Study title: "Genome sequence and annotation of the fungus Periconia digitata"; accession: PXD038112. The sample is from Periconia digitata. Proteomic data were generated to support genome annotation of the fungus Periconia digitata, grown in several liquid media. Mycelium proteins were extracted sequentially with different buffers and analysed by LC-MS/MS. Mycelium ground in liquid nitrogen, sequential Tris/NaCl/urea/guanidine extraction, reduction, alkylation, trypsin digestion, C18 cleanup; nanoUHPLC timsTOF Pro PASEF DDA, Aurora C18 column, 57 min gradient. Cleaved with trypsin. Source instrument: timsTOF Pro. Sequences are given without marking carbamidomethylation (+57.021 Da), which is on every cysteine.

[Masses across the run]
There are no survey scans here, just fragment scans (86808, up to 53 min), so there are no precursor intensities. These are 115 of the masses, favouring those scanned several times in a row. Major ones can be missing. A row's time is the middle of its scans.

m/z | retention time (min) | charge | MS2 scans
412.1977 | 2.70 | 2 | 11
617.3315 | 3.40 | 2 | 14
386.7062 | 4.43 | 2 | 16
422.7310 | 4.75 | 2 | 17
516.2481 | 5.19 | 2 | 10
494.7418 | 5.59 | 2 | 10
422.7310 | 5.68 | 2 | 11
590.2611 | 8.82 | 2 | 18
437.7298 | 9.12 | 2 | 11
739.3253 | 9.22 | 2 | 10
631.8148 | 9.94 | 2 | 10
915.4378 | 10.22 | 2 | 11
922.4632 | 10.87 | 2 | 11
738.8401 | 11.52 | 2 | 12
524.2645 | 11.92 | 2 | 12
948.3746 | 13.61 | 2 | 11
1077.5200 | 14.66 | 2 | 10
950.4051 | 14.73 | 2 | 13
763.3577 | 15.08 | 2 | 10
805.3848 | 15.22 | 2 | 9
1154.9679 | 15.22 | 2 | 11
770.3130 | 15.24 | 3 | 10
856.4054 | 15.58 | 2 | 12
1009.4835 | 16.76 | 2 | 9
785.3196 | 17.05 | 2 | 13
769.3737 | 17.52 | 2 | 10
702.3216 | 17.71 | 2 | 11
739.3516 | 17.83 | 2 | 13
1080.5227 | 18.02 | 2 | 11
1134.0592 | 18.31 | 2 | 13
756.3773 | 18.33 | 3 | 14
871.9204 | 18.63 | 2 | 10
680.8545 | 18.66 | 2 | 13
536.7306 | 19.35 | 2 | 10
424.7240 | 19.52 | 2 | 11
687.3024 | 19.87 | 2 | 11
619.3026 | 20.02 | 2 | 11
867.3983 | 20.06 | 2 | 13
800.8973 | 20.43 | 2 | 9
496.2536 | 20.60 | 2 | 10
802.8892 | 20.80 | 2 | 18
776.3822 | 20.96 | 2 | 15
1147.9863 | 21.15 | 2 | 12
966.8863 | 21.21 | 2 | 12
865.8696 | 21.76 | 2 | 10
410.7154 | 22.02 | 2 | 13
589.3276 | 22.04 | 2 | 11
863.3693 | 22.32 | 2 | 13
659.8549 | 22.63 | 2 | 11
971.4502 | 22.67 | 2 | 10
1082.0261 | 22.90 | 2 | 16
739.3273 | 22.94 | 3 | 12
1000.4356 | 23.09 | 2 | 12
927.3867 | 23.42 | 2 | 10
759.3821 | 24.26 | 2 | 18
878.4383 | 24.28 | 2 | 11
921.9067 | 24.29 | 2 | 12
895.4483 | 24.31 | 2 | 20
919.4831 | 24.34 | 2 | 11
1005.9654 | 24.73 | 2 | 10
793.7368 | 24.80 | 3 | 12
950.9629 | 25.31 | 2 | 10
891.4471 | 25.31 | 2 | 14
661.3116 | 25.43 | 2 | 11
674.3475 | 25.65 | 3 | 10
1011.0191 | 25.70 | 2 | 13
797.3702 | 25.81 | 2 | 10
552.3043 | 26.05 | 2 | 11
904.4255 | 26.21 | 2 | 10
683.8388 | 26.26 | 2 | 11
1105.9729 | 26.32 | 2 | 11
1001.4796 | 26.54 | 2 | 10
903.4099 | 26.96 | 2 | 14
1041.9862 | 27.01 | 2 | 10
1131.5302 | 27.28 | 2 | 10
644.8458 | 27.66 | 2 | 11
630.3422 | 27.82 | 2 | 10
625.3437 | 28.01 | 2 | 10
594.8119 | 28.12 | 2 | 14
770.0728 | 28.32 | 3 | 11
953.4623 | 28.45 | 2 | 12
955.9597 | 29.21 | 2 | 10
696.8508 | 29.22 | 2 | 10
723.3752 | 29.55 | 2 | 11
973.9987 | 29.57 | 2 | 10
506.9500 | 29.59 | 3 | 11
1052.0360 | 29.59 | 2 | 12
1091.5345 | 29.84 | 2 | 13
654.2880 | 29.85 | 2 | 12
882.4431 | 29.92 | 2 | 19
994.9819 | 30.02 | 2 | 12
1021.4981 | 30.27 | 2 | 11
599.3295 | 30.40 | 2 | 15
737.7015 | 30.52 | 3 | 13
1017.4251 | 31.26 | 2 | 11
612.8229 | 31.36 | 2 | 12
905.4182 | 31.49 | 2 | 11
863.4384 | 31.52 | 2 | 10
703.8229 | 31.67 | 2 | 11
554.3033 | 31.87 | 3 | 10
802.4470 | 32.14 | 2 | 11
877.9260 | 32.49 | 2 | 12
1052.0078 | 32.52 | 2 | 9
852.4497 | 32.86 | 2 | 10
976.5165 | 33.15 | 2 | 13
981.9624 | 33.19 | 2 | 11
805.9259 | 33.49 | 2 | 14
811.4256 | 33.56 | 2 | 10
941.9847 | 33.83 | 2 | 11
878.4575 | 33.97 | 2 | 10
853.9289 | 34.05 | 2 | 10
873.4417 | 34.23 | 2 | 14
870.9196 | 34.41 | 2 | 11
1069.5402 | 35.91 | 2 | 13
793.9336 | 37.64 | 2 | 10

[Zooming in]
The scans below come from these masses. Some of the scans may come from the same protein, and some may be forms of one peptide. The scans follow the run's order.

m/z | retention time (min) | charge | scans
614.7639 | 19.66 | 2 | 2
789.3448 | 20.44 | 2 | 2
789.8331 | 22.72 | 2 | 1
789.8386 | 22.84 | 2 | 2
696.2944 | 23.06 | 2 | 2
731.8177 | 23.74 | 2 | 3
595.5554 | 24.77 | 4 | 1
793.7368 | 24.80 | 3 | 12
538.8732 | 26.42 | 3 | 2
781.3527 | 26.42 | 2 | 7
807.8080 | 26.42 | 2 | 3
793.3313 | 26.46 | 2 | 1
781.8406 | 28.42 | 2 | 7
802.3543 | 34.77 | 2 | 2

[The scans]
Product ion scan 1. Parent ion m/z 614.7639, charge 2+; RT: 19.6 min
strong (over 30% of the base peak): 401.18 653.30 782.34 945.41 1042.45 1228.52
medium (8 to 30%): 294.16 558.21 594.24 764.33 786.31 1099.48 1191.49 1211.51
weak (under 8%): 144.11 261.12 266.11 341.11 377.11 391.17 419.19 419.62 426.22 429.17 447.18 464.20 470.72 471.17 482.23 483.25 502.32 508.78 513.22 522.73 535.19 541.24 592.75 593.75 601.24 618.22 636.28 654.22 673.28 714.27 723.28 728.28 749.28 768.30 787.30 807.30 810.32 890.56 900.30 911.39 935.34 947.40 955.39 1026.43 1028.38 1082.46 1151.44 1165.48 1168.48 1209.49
Identified fragments: 782.34 [y7] | 1042.45 [y9] | 653.30 [y6] | 1228.52 [parent] | 945.41 [y8] | 1099.48 [y10] | 764.33 [y7-H2O] | 558.21 [b5-H2O] | 429.17 [b4-H2O] | 935.34 [b9] | 447.18 [b4] | 419.19 [a4] | 482.23 [y4] | 464.20 [y8-H2O(2+)] | 513.22 [y9-NH3(2+)] | 636.28 [y6-NH3] | 1082.46 [y10-NH3]
Peptide call: EGPYEGNGMFK
Reliability: confident
Protein: NAD(P)-binding protein (PDIGIT_LOCUS2719, A0A9W4XR56)

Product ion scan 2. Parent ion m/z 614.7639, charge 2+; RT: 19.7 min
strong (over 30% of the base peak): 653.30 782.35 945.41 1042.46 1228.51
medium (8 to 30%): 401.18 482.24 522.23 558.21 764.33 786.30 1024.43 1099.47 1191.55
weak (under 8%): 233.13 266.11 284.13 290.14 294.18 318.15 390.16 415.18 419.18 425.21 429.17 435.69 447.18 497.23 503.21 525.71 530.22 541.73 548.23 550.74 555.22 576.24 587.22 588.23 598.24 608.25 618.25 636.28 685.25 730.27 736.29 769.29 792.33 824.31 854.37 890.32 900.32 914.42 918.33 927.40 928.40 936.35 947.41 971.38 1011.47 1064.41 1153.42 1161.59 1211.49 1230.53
The same precursor as scan 1 and at about the same time. The peaks in common include that scan's b4, y4, y6, y7, y8, y9 and y10.
Identified fragments: 653.30 [y6] | 1042.46 [y9] | 782.35 [y7] | 945.41 [y8] | 1099.47 [y10] | 764.33 [y7-H2O] | 786.30 [b8-H2O] | 558.21 [b5-H2O] | 482.24 [y4] | 294.18 [y2] | 429.17 [b4-H2O] | 266.11 [b3-H2O] | 918.33 [b9-NH3] | 636.28 [y6-NH3] | 618.25 [internal PYEGNG] | 927.40 [y8-H2O] | 541.73 [y10-NH3(2+)] | 447.18 [b4] | 1064.41 [b10-H2O] | 730.27 [b7-NH3]
Peptide call: EGPYEGNGMFK
Reliability: confident
Protein: NAD(P)-binding protein (PDIGIT_LOCUS2719, A0A9W4XR56)

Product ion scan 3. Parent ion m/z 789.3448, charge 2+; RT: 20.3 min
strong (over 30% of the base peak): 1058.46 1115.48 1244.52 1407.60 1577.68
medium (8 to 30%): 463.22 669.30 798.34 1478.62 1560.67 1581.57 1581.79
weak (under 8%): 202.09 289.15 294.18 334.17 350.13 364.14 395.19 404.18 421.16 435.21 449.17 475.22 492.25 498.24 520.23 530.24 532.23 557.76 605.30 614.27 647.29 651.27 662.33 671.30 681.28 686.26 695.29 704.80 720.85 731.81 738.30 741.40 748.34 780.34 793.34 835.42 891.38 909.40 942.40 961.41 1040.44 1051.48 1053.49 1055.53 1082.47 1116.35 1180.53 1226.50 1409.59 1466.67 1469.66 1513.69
Identified fragments: 1577.68 [parent] | 1115.48 [y10] | 1407.60 [y12] | 1244.52 [y11] | 1058.46 [y9] | 669.30 [y6] | 1478.62 [y13] | 798.34 [y7] | 463.22 [b4] | 1051.48 [y10-CH4SO] | 909.40 [b8] | 520.23 [b5] | 334.17 [b3] | 695.29 [y12-H2O(2+)] | 961.41 [y8] | 294.18 [y2] | 780.34 [b7] | 498.24 [y4] | 350.13 [internal YEG] | 1226.50 [y11-H2O] | 891.38 [b8-H2O] | 605.30 [y6-CH4SO] | 614.27 [y11-NH3(2+)] | 1040.44 [y9-H2O]
Peptide call: VAYEGPYEGNGM[+15.9949]FK
Reliability: confident
Protein: NAD(P)-binding protein (PDIGIT_LOCUS2719, A0A9W4XR56)

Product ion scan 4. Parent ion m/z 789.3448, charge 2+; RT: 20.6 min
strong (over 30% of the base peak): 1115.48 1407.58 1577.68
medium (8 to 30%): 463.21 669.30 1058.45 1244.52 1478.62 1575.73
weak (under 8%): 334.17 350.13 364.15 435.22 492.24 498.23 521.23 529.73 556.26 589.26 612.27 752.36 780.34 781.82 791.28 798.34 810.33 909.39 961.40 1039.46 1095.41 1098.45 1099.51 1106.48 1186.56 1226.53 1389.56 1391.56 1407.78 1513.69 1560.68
Same precursor as scan 3 and at about the same time. Shared peaks include that scan's y6, y7, y8, y9, y10, y11, y12 and y13.
Identified fragments: 1577.68 [parent] | 1407.58 [y12] | 1115.48 [y10] | 1058.45 [y9] | 1244.52 [y11] | 669.30 [y6] | 1478.62 [y13] | 463.21 [b4] | 780.34 [b7] | 798.34 [y7] | 1389.56 [y12-H2O] | 529.73 [y9(2+)] | 1226.53 [y11-H2O] | 435.22 [a4] | 334.17 [b3] | 909.39 [b8] | 498.23 [y4] | 612.27 [y5] | 350.13 [internal YEG] | 961.40 [y8] | 1098.45 [y10-NH3] | 752.36 [a7] | 364.15 [internal AYE]
Peptide call: VAYEGPYEGNGM[+15.9949]FK
Reliability: confident
Protein: NAD(P)-binding protein (PDIGIT_LOCUS2719, A0A9W4XR56)

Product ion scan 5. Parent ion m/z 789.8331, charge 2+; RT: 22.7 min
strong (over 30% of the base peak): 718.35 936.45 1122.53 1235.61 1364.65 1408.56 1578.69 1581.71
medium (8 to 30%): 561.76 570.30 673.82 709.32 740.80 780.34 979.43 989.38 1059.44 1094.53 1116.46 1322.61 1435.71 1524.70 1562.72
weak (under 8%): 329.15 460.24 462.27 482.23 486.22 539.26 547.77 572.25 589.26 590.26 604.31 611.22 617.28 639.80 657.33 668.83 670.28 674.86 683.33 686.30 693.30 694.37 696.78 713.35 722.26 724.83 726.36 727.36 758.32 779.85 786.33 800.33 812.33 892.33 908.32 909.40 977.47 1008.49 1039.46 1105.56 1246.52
Identified fragments: 1408.56 [y12] | 1116.46 [y10] | 1059.44 [y9] | 780.34 [b7] | 670.28 [y6] | 909.40 [b8] | 617.28 [b6]
Peptide call: VAYEGPYEGN[+0.9840]GM[+15.9949]FK
Reliability: unlikely
Protein: NAD(P)-binding protein (PDIGIT_LOCUS2719, A0A9W4XR56), if the peptide is right

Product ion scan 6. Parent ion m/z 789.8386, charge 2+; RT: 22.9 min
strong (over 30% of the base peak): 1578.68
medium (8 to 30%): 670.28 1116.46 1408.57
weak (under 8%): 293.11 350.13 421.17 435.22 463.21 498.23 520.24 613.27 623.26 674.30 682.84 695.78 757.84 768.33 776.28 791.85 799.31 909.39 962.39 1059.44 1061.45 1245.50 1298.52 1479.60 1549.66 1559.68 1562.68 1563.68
Relative to scan 3, the neutral mass is about 0.99 Da heavier. Shared peaks include that scan's b4, b5, b8 and y4. Moved by the same mass: that scan's y6 to 670.28, y7 to 799.31, y8 to 962.39, y9 to 1059.44, y10 to 1116.46.
Identified fragments: 1578.68 [parent] | 1116.46 [y10] | 670.28 [y6] | 1408.57 [y12] | 1059.44 [y9] | 1245.50 [y11] | 1479.60 [y13] | 799.31 [y7] | 909.39 [b8] | 463.21 [b4] | 623.26 [y11(2+)] | 520.24 [b5] | 962.39 [y8] | 613.27 [y5] | 350.13 [internal YEG] | 421.17 [internal AYEG] | 695.78 [y12-H2O(2+)] | 757.84 [parent-CH4SO(2+)] | 498.23 [y4] | 435.22 [a4]
Peptide call: VAYEGPYEGN[+0.9840]GM[+15.9949]FK
Reliability: confident
Protein: NAD(P)-binding protein (PDIGIT_LOCUS2719, A0A9W4XR56)

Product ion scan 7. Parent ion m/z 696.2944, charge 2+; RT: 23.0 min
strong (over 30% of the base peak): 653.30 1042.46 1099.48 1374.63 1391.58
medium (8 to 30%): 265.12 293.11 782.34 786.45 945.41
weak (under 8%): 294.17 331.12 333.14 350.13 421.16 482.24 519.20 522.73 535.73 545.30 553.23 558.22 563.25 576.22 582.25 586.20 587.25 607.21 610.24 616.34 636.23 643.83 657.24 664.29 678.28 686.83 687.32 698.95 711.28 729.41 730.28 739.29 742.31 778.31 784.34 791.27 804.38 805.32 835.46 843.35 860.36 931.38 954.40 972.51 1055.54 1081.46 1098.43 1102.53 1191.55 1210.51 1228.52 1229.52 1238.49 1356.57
Against scan 1, this peptide measures about 163.06 Da heavier. Shared peaks include that scan's y4, y6, y7, y8, y9 and y10. Shifted by that mass: that scan's b4 to 610.24 (b5 here), b9 to 1098.43 (b10 here).
Identified fragments: 1391.58 [parent] | 1099.48 [y10] | 1042.46 [y9] | 653.30 [y6] | 782.34 [y7] | 945.41 [y8] | 293.11 [b2] | 265.12 [a2] | 294.17 [y2] | 610.24 [b5] | 350.13 [b3] | 482.24 [y4] | 739.29 [b6] | 1210.51 [y11-H2O] | 1081.46 [y10-H2O] | 1098.43 [b10] | 1228.52 [y11] | 778.31 [b7-H2O]
Peptide call: YEGPYEGNGMFK
Reliability: confident
Protein: NAD(P)-binding protein (PDIGIT_LOCUS2719, A0A9W4XR56)

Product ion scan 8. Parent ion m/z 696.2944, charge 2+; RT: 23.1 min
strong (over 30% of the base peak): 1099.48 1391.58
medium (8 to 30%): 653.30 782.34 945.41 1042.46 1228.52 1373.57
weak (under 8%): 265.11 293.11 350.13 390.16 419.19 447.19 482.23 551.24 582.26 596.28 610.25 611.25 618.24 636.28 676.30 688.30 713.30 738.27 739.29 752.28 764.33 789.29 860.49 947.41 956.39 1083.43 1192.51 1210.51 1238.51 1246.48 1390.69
Same precursor as scan 7 and at about the same time. Recurring here: that scan's b5, b6, y6, y7, y8, y9, y10 and y11.
Identified fragments: 1099.48 [y10] | 1391.58 [parent] | 1042.46 [y9] | 782.34 [y7] | 653.30 [y6] | 1228.52 [y11] | 945.41 [y8] | 739.29 [b6] | 596.28 [y5] | 265.11 [a2] | 1210.51 [y11-H2O] | 350.13 [b3] | 636.28 [y6-NH3] | 764.33 [y7-H2O] | 390.16 [internal PYE] | 610.25 [b5]
Peptide call: YEGPYEGNGMFK
Reliability: confident
Protein: NAD(P)-binding protein (PDIGIT_LOCUS2719, A0A9W4XR56)

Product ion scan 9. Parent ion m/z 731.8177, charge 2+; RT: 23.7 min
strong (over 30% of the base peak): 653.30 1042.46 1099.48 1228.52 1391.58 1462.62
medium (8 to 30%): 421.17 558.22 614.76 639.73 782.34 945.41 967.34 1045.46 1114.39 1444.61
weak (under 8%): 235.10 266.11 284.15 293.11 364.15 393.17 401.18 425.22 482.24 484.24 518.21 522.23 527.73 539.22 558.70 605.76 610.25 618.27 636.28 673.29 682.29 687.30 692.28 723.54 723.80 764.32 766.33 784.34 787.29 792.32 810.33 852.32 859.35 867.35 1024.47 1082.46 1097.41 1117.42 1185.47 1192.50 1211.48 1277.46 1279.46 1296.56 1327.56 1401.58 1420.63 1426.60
Compared with scan 7, this peptide measures about 71.05 Da heavier. The peaks in common include that scan's y4, y6, y7, y8, y9, y10 and y11. Moved by the same mass: that scan's b2 to 364.15 (b3 here), b3 to 421.17 (b4 here), b6 to 810.33 (b7 here).
Identified fragments: 1099.48 [y10] | 1462.62 [parent] | 1042.46 [y9] | 653.30 [y6] | 1391.58 [y12] | 1228.52 [y11] | 614.76 [y11(2+)] | 782.34 [y7] | 945.41 [y8] | 421.17 [b4] | 810.33 [b7] | 1082.46 [y10-NH3] | 425.22 [y3] | 364.15 [b3] | 1211.48 [y11-NH3] | 792.32 [b7-H2O] | 687.30 [y12-H2O(2+)] | 867.35 [b8] | 605.76 [y11-H2O(2+)] | 636.28 [y6-NH3] | 1024.47 [y9-H2O] | 482.24 [y4]
Peptide call: AYEGPYEGNGMFK
Reliability: confident
Protein: NAD(P)-binding protein (PDIGIT_LOCUS2719, A0A9W4XR56)

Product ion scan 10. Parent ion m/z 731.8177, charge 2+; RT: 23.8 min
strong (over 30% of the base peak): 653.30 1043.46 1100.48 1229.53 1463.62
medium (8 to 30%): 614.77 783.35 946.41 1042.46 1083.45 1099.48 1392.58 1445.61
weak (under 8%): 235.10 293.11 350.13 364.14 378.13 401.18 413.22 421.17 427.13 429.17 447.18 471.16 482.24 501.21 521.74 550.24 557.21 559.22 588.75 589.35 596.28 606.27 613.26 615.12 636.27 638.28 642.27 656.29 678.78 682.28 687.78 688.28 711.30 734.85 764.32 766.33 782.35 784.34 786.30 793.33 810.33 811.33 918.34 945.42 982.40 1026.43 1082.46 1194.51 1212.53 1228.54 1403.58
The same precursor as scan 9 and at about the same time. The peaks in common include scan 9's y4, y6, y7, y8, y9, y10, y11 and y11(2+).
Identified fragments: 653.30 [y6] | 1099.48 [y10] | 1042.46 [y9] | 614.77 [y11(2+)] | 782.35 [y7] | 421.17 [b4] | 364.14 [b3] | 521.74 [y9(2+)] | 482.24 [y4] | 596.28 [y5] | 1228.54 [y11] | 550.24 [y10(2+)] | 636.27 [y6-NH3] | 810.33 [b7] | 945.42 [y8] | 1082.46 [y10-NH3] | 687.78 [y12-NH3(2+)] | 235.10 [b2]
Peptide call: AYEGPYEGNGMFK
Reliability: confident
Protein: NAD(P)-binding protein (PDIGIT_LOCUS2719, A0A9W4XR56)

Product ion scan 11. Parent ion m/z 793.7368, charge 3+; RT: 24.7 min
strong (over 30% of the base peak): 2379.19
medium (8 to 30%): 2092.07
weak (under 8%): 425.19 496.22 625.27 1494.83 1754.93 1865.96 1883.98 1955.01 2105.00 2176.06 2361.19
Identified fragments: 2379.19 [parent] | 2092.07 [y20] | 1754.93 [y17] | 1955.01 [y19] | 1883.98 [y18] | 625.27 [b5] | 1494.83 [y15] | 425.19 [b3] | 2105.00 [b19] | 2176.06 [b20] | 1865.96 [y18-H2O] | 496.22 [b4]
Peptide call: TWHAEPYPAISPTRPELSAAGK
Reliability: probable
Protein: NAD(P)-binding protein (PDIGIT_LOCUS2719, A0A9W4XR56)

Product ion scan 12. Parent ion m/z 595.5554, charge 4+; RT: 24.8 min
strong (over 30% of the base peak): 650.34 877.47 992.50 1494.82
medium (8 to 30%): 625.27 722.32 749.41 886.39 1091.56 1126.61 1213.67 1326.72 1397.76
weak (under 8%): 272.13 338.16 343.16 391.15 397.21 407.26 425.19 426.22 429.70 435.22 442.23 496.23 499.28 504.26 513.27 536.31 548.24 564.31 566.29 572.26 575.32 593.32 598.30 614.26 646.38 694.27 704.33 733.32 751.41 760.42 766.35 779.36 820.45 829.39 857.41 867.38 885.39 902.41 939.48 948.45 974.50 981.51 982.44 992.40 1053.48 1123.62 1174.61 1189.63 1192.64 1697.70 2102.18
Same neutral mass as scan 11, in a different charge state and at about the same time. Shared peaks include scan 11's b3, b4, b5 and y15.
Identified fragments: 1494.82 [y15] | 1326.72 [y13] | 1397.76 [y14] | 625.27 [b5] | 1126.61 [y11] | 722.32 [b6] | 820.45 [y16-H2O(2+)] | 425.19 [b3] | 1053.48 [b9] | 885.39 [b7] | 496.23 [b4] | 982.44 [b8] | 867.38 [b7-H2O]
Peptide call: TWHAEPYPAISPTRPELSAAGK
Reliability: probable
Protein: NAD(P)-binding protein (PDIGIT_LOCUS2719, A0A9W4XR56)
Another precursor seems to contribute: VVDGAVGGEFIK, charge 2, m/z 595.82; its peaks: 442.23 [b5] | 536.31 [y4] | 593.32 [y5] | 650.34 [y6] | 749.41 [y7] | 877.47 [y9] | 992.50 [y10] | 1091.56 [y11]

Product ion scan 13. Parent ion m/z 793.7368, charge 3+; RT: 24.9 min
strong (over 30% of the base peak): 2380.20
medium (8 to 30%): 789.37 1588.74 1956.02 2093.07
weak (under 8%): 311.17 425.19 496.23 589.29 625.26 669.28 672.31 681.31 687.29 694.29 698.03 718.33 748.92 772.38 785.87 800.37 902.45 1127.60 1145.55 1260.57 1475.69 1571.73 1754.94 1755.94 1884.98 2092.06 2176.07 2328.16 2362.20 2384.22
Same precursor as scan 11 and at about the same time. The peaks in common include that scan's b3, b4, b5, b20, y17 and y20.
Identified fragments: 1755.94 [y17+i] | 425.19 [b3] | 1754.94 [y17] | 625.26 [b5] | 2092.06 [y20] | 2176.07 [b20] | 698.03 [y20(3+)] | 496.23 [b4]
Peptide call: TWHAEPYPAISPTRPELSAAGK
Reliability: possible
Protein: NAD(P)-binding protein (PDIGIT_LOCUS2719, A0A9W4XR56), if the peptide is right

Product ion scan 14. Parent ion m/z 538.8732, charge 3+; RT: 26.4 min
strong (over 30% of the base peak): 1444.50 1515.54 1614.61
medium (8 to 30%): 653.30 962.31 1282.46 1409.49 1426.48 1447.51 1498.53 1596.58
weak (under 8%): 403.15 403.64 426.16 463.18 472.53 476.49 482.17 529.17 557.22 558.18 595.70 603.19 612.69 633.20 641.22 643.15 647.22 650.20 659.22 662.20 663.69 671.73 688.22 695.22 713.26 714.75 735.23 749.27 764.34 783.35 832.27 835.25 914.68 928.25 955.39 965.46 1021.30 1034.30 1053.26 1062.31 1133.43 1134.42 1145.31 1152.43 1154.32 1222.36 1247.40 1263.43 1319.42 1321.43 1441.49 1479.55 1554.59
Identified fragments: no ion series assigned
Peptide call: unassigned

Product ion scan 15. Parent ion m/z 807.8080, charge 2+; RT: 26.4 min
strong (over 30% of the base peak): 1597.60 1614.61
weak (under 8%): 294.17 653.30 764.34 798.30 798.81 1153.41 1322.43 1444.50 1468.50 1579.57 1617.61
Identified fragments: 1614.61 [parent] | 798.81 [parent-H2O(2+)] | 1468.50 [b13] | 1444.50 [y12] | 653.30 [y6]
Peptide call: VAYEGPYEGNGMFK with an iron(III) ion in place of three protons (+52.911 Da) (unlocalised)
Reliability: possible
Protein: NAD(P)-binding protein (PDIGIT_LOCUS2719, A0A9W4XR56), if the peptide is right

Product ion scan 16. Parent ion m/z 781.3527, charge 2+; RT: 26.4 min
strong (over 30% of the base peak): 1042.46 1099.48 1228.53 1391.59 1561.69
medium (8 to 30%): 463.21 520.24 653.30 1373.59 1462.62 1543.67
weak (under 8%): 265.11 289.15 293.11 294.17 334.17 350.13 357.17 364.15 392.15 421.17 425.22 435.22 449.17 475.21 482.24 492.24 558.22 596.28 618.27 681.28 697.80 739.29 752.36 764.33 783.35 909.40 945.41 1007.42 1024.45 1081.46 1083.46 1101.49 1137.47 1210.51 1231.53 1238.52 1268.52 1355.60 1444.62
Against scan 3, the neutral mass is about 15.98 Da lighter. Recurring here: that scan's b3, b4, b5 and b8. Shifted by that mass: scan 3's y6 to 653.30, y8 to 945.41, y9 to 1042.46, y10 to 1099.48, y11 to 1228.53.
Identified fragments: 1561.69 [parent] | 1099.48 [y10] | 1391.59 [y12] | 1042.46 [y9] | 1228.53 [y11] | 653.30 [y6] | 1462.62 [y13] | 463.21 [b4] | 1373.59 [y12-H2O] | 520.24 [b5] | 1210.51 [y11-H2O] | 334.17 [b3] | 945.41 [y8] | 909.40 [b8] | 435.22 [a4] | 492.24 [a5] | 1444.62 [y13-H2O] | 1081.46 [y10-H2O] | 421.17 [internal AYEG] | 350.13 [internal YEG] | 482.24 [y4] | 596.28 [y5] | 364.15 [internal AYE] | 1268.52 [b12] | 764.33 [y7-H2O] | 1024.45 [y9-H2O] | 1137.47 [b11] | 425.22 [y3]
Peptide call: VAYEGPYEGNGMFK
Reliability: confident
Protein: NAD(P)-binding protein (PDIGIT_LOCUS2719, A0A9W4XR56)

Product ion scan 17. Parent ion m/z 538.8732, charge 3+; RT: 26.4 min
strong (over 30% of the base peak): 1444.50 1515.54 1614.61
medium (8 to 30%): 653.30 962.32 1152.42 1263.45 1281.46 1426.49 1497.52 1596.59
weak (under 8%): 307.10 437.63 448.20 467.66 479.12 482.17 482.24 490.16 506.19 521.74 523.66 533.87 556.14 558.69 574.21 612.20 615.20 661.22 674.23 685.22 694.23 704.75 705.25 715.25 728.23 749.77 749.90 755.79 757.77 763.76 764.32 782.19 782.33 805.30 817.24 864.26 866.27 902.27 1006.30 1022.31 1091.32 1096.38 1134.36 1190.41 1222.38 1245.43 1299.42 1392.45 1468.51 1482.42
Relative to scan 16, the neutral mass is about 52.91 Da heavier. The peaks in common include that scan's y4 and y6. Shifted by that mass: scan 16's b8 to 962.32, y11 to 1281.46, y12 to 1444.50, y13 to 1515.54.
Identified fragments: 1515.54 [y13] | 1444.50 [y12] | 1614.61 [parent] | 1497.52 [y13-H2O] | 1426.49 [y12-H2O] | 1152.42 [y10] | 653.30 [y6] | 1281.46 [y11] | 962.32 [b8] | 1263.45 [y11-H2O] | 482.24 [y4] | 749.77 [y13-NH3(2+)] | 1190.41 [b11] | 1468.51 [b13] | 817.24 [y7-H2O]
Peptide call: VAYEGPYEGNGMFK plus an iron(III) ion in place of three protons (+52.911 Da), site not determined
Reliability: probable
Protein: NAD(P)-binding protein (PDIGIT_LOCUS2719, A0A9W4XR56)

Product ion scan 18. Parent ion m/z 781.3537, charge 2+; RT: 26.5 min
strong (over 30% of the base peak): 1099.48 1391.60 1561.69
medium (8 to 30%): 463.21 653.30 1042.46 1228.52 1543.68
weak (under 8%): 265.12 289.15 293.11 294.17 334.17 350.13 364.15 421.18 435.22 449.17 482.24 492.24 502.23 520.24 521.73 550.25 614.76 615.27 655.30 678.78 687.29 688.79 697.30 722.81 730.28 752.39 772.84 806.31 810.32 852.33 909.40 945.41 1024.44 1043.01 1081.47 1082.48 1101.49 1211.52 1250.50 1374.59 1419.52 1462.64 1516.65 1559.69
Same precursor as scan 16 and at about the same time. Recurring here: that scan's y4, y6, y8, y9, y10, y11, y12 and y13.
Identified fragments: 1561.69 [parent] | 1391.60 [y12] | 1099.48 [y10] | 1042.46 [y9] | 1228.52 [y11] | 653.30 [y6] | 463.21 [b4] | 520.24 [b5] | 1462.64 [y13] | 492.24 [a5] | 1374.59 [y12-NH3] | 909.40 [b8] | 550.25 [y10(2+)] | 687.29 [y12-H2O(2+)] | 945.41 [y8] | 1082.48 [y10-NH3] | 334.17 [b3] | 435.22 [a4] | 350.13 [internal YEG] | 521.73 [y9(2+)] | 293.11 [internal YE] | 1211.52 [y11-NH3] | 772.84 [parent-NH3(2+)] | 502.23 [b5-H2O] | 722.81 [y13-H2O(2+)] | 1250.50 [b12-H2O] | 265.12 [internal YE-CO] | 482.24 [y4] | 1024.44 [y9-H2O] | 1081.47 [y10-H2O] | 614.76 [y11(2+)]
Peptide call: VAYEGPYEGNGMFK
Reliability: confident
Protein: NAD(P)-binding protein (PDIGIT_LOCUS2719, A0A9W4XR56)

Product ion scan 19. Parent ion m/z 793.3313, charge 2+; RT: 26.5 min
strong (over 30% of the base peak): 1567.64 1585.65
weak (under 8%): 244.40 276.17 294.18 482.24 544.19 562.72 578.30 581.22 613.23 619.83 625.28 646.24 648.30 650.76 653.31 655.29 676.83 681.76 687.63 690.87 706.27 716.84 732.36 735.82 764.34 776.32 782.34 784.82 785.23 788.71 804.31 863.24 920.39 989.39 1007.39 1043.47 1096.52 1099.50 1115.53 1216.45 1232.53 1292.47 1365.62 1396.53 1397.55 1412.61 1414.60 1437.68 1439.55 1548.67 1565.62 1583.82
Identified fragments: 1585.65 [parent] | 784.82 [parent-NH3(2+)] | 776.32 [a7] | 653.31 [y6] | 804.31 [b7] | 1292.47 [b12] | 764.34 [y7-H2O] | 1439.55 [b13] | 1397.55 [y12-H2O] | 544.19 [b5] | 1099.50 [y10] | 782.34 [y7] | 482.24 [y4] | 294.18 [y2] | 276.17 [y2-H2O]
Peptide call: VAYEGPYEGNGMFK plus an aluminium ion in place of three protons (+23.958 Da), site not determined
Reliability: possible
Protein: NAD(P)-binding protein (PDIGIT_LOCUS2719, A0A9W4XR56), if the peptide is right

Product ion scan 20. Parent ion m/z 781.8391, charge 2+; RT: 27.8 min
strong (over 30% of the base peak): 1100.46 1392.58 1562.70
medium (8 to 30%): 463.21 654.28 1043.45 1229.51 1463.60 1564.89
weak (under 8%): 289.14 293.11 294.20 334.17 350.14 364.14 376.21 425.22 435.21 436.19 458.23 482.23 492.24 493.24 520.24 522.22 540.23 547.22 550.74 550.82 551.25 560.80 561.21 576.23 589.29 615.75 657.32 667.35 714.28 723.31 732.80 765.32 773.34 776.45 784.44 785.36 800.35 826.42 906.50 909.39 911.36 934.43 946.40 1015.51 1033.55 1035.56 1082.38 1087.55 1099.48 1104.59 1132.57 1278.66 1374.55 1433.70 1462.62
Against scan 18, this peptide measures about 0.97 Da heavier. Recurring here: that scan's b3, b4, b5, b8 and y4. Shifted by that mass, divided by the ion's charge: scan 18's y6 to 654.28, y8 to 946.40, y9 to 1043.45, y9(2+) to 522.22, y10 to 1100.46.
Identified fragments: 1392.58 [y12] | 1100.46 [y10] | 1043.45 [y9] | 654.28 [y6] | 463.21 [b4] | 1229.51 [y11] | 1463.60 [y13] | 334.17 [b3] | 946.40 [y8] | 1374.55 [y12-H2O] | 520.24 [b5] | 293.11 [internal YE] | 492.24 [a5] | 550.74 [y10(2+)] | 773.34 [parent-NH3(2+)] | 909.39 [b8] | 425.22 [y3] | 723.31 [y13-H2O(2+)] | 522.22 [y9(2+)] | 765.32 [y7-H2O] | 482.23 [y4]
Peptide call: VAYEGPYEGN[+0.9840]GMFK
Reliability: probable
Protein: NAD(P)-binding protein (PDIGIT_LOCUS2719, A0A9W4XR56)

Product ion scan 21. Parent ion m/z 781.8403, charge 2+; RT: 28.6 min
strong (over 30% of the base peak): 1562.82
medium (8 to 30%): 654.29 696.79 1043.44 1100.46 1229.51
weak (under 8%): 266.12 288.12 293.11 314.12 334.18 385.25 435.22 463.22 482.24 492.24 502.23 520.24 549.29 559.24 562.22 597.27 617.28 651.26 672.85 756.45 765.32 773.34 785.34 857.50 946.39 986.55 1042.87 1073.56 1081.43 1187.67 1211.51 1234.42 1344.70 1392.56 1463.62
Same precursor as scan 20. Recurring here: scan 20's y4, y6, y8, y9, y10, y11, y12 and y13.
Identified fragments: 1100.46 [y10] | 1043.44 [y9] | 696.79 [y12(2+)] | 654.29 [y6] | 1229.51 [y11] | 1392.56 [y12] | 435.22 [a4] | 1463.62 [y13] | 520.24 [b5] | 482.24 [y4] | 463.22 [b4] | 765.32 [y7-H2O] | 1211.51 [y11-H2O] | 334.18 [b3] | 946.39 [y8] | 1081.43 [b10] | 597.27 [y5] | 492.24 [a5] | 293.11 [internal YE] | 773.34 [parent-NH3(2+)] | 502.23 [b5-H2O] | 617.28 [b6]
Peptide call: VAYEGPYEGN[+0.9840]GMFK
Reliability: confident
Protein: NAD(P)-binding protein (PDIGIT_LOCUS2719, A0A9W4XR56)

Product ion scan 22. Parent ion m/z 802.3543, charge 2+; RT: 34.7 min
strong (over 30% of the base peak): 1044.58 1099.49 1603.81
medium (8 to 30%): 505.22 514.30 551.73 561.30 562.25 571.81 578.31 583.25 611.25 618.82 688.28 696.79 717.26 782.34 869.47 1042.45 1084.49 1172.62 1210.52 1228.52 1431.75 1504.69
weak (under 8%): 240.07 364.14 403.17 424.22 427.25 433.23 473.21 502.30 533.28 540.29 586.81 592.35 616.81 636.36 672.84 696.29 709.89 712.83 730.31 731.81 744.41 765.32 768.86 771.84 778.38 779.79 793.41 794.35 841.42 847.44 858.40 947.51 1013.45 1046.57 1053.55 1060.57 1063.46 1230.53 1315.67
Relative to scan 18, the neutral mass is about 42.00 Da heavier. The peaks in common include that scan's y9, y10 and y11. Moved by the same mass: scan 18's b4 to 505.22, b5 to 562.25.
Identified fragments: 1099.49 [y10] | 1228.52 [y11] | 1042.45 [y9] | 782.34 [y7] | 1210.52 [y11-H2O] | 562.25 [b5] | 505.22 [b4] | 364.14 [internal AYE] | 731.81 [y13(2+)] | 696.29 [y12(2+)] | 765.32 [y7-NH3] | 473.21 [y8(2+)]
Peptide call: [+42.0106]-VAYEGPYEGNGMFK
Reliability: confident
Protein: NAD(P)-binding protein (PDIGIT_LOCUS2719, A0A9W4XR56)

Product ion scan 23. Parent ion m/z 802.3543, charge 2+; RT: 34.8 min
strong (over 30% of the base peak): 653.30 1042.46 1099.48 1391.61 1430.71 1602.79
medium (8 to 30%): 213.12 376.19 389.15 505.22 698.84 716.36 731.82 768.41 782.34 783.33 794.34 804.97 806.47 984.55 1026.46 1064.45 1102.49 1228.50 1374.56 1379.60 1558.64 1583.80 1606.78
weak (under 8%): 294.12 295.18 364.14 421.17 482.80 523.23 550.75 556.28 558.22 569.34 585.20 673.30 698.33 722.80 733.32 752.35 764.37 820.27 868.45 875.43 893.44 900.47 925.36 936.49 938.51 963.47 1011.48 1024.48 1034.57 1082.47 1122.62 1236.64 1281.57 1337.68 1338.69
Same precursor as scan 22 and at about the same time. The peaks in common include that scan's b4, y7, y9, y10 and y13(2+).
Identified fragments: 1099.48 [y10] | 1042.46 [y9] | 1391.61 [y12] | 653.30 [y6] | 731.82 [y13(2+)] | 376.19 [b3] | 1374.56 [y12-NH3] | 505.22 [b4] | 782.34 [y7] | 421.17 [internal AYEG] | 1082.47 [y10-NH3] | 1024.48 [y9-H2O]
Peptide call: [+42.0106]-VAYEGPYEGNGMFK
Reliability: confident
Protein: NAD(P)-binding protein (PDIGIT_LOCUS2719, A0A9W4XR56)

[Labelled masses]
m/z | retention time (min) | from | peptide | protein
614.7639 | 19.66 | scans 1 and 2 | EGPYEGNGMFK | NAD(P)-binding protein (A0A9W4XR56)
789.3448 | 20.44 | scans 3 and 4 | VAYEGPYEGNGM[+15.9949]FK | NAD(P)-binding protein (A0A9W4XR56)
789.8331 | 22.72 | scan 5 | VAYEGPYEGN[+0.9840]GM[+15.9949]FK (only a guess) | NAD(P)-binding protein (A0A9W4XR56), if the peptide is right
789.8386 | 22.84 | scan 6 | VAYEGPYEGN[+0.9840]GM[+15.9949]FK | NAD(P)-binding protein (A0A9W4XR56)
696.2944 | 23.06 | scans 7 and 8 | YEGPYEGNGMFK | NAD(P)-binding protein (A0A9W4XR56)
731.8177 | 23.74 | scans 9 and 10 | AYEGPYEGNGMFK | NAD(P)-binding protein (A0A9W4XR56)
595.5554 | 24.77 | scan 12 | TWHAEPYPAISPTRPELSAAGK | NAD(P)-binding protein (A0A9W4XR56)
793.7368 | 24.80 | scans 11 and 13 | TWHAEPYPAISPTRPELSAAGK | NAD(P)-binding protein (A0A9W4XR56)
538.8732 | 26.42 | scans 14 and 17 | VAYEGPYEGNGMFK, carrying an iron(III) ion in place of three protons (+52.911 Da) at an undetermined site | NAD(P)-binding protein (A0A9W4XR56)
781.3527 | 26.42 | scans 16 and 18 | VAYEGPYEGNGMFK | NAD(P)-binding protein (A0A9W4XR56)
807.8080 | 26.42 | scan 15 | VAYEGPYEGNGMFK plus an iron(III) ion in place of three protons (+52.911 Da), site not determined (only a guess) | NAD(P)-binding protein (A0A9W4XR56), if the peptide is right
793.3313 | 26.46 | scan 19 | VAYEGPYEGNGMFK plus an aluminium ion in place of three protons (+23.958 Da), site not determined (only a guess) | NAD(P)-binding protein (A0A9W4XR56), if the peptide is right
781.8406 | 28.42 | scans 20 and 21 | VAYEGPYEGN[+0.9840]GMFK | NAD(P)-binding protein (A0A9W4XR56)
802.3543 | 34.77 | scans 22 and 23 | [+42.0106]-VAYEGPYEGNGMFK | NAD(P)-binding protein (A0A9W4XR56)

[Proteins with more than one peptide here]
- Scans 1, 2, 3, 4, 6, 7, 8, 9, 10, 11, 12, 16, 17, 18, 20, 21, 22 and 23: 5 peptides of NAD(P)-binding protein (PDIGIT_LOCUS2719, A0A9W4XR56). These scans cover residues 2-15 and 20-41 of its 295 residues. Scans 5, 13, 15 and 19 may belong here too.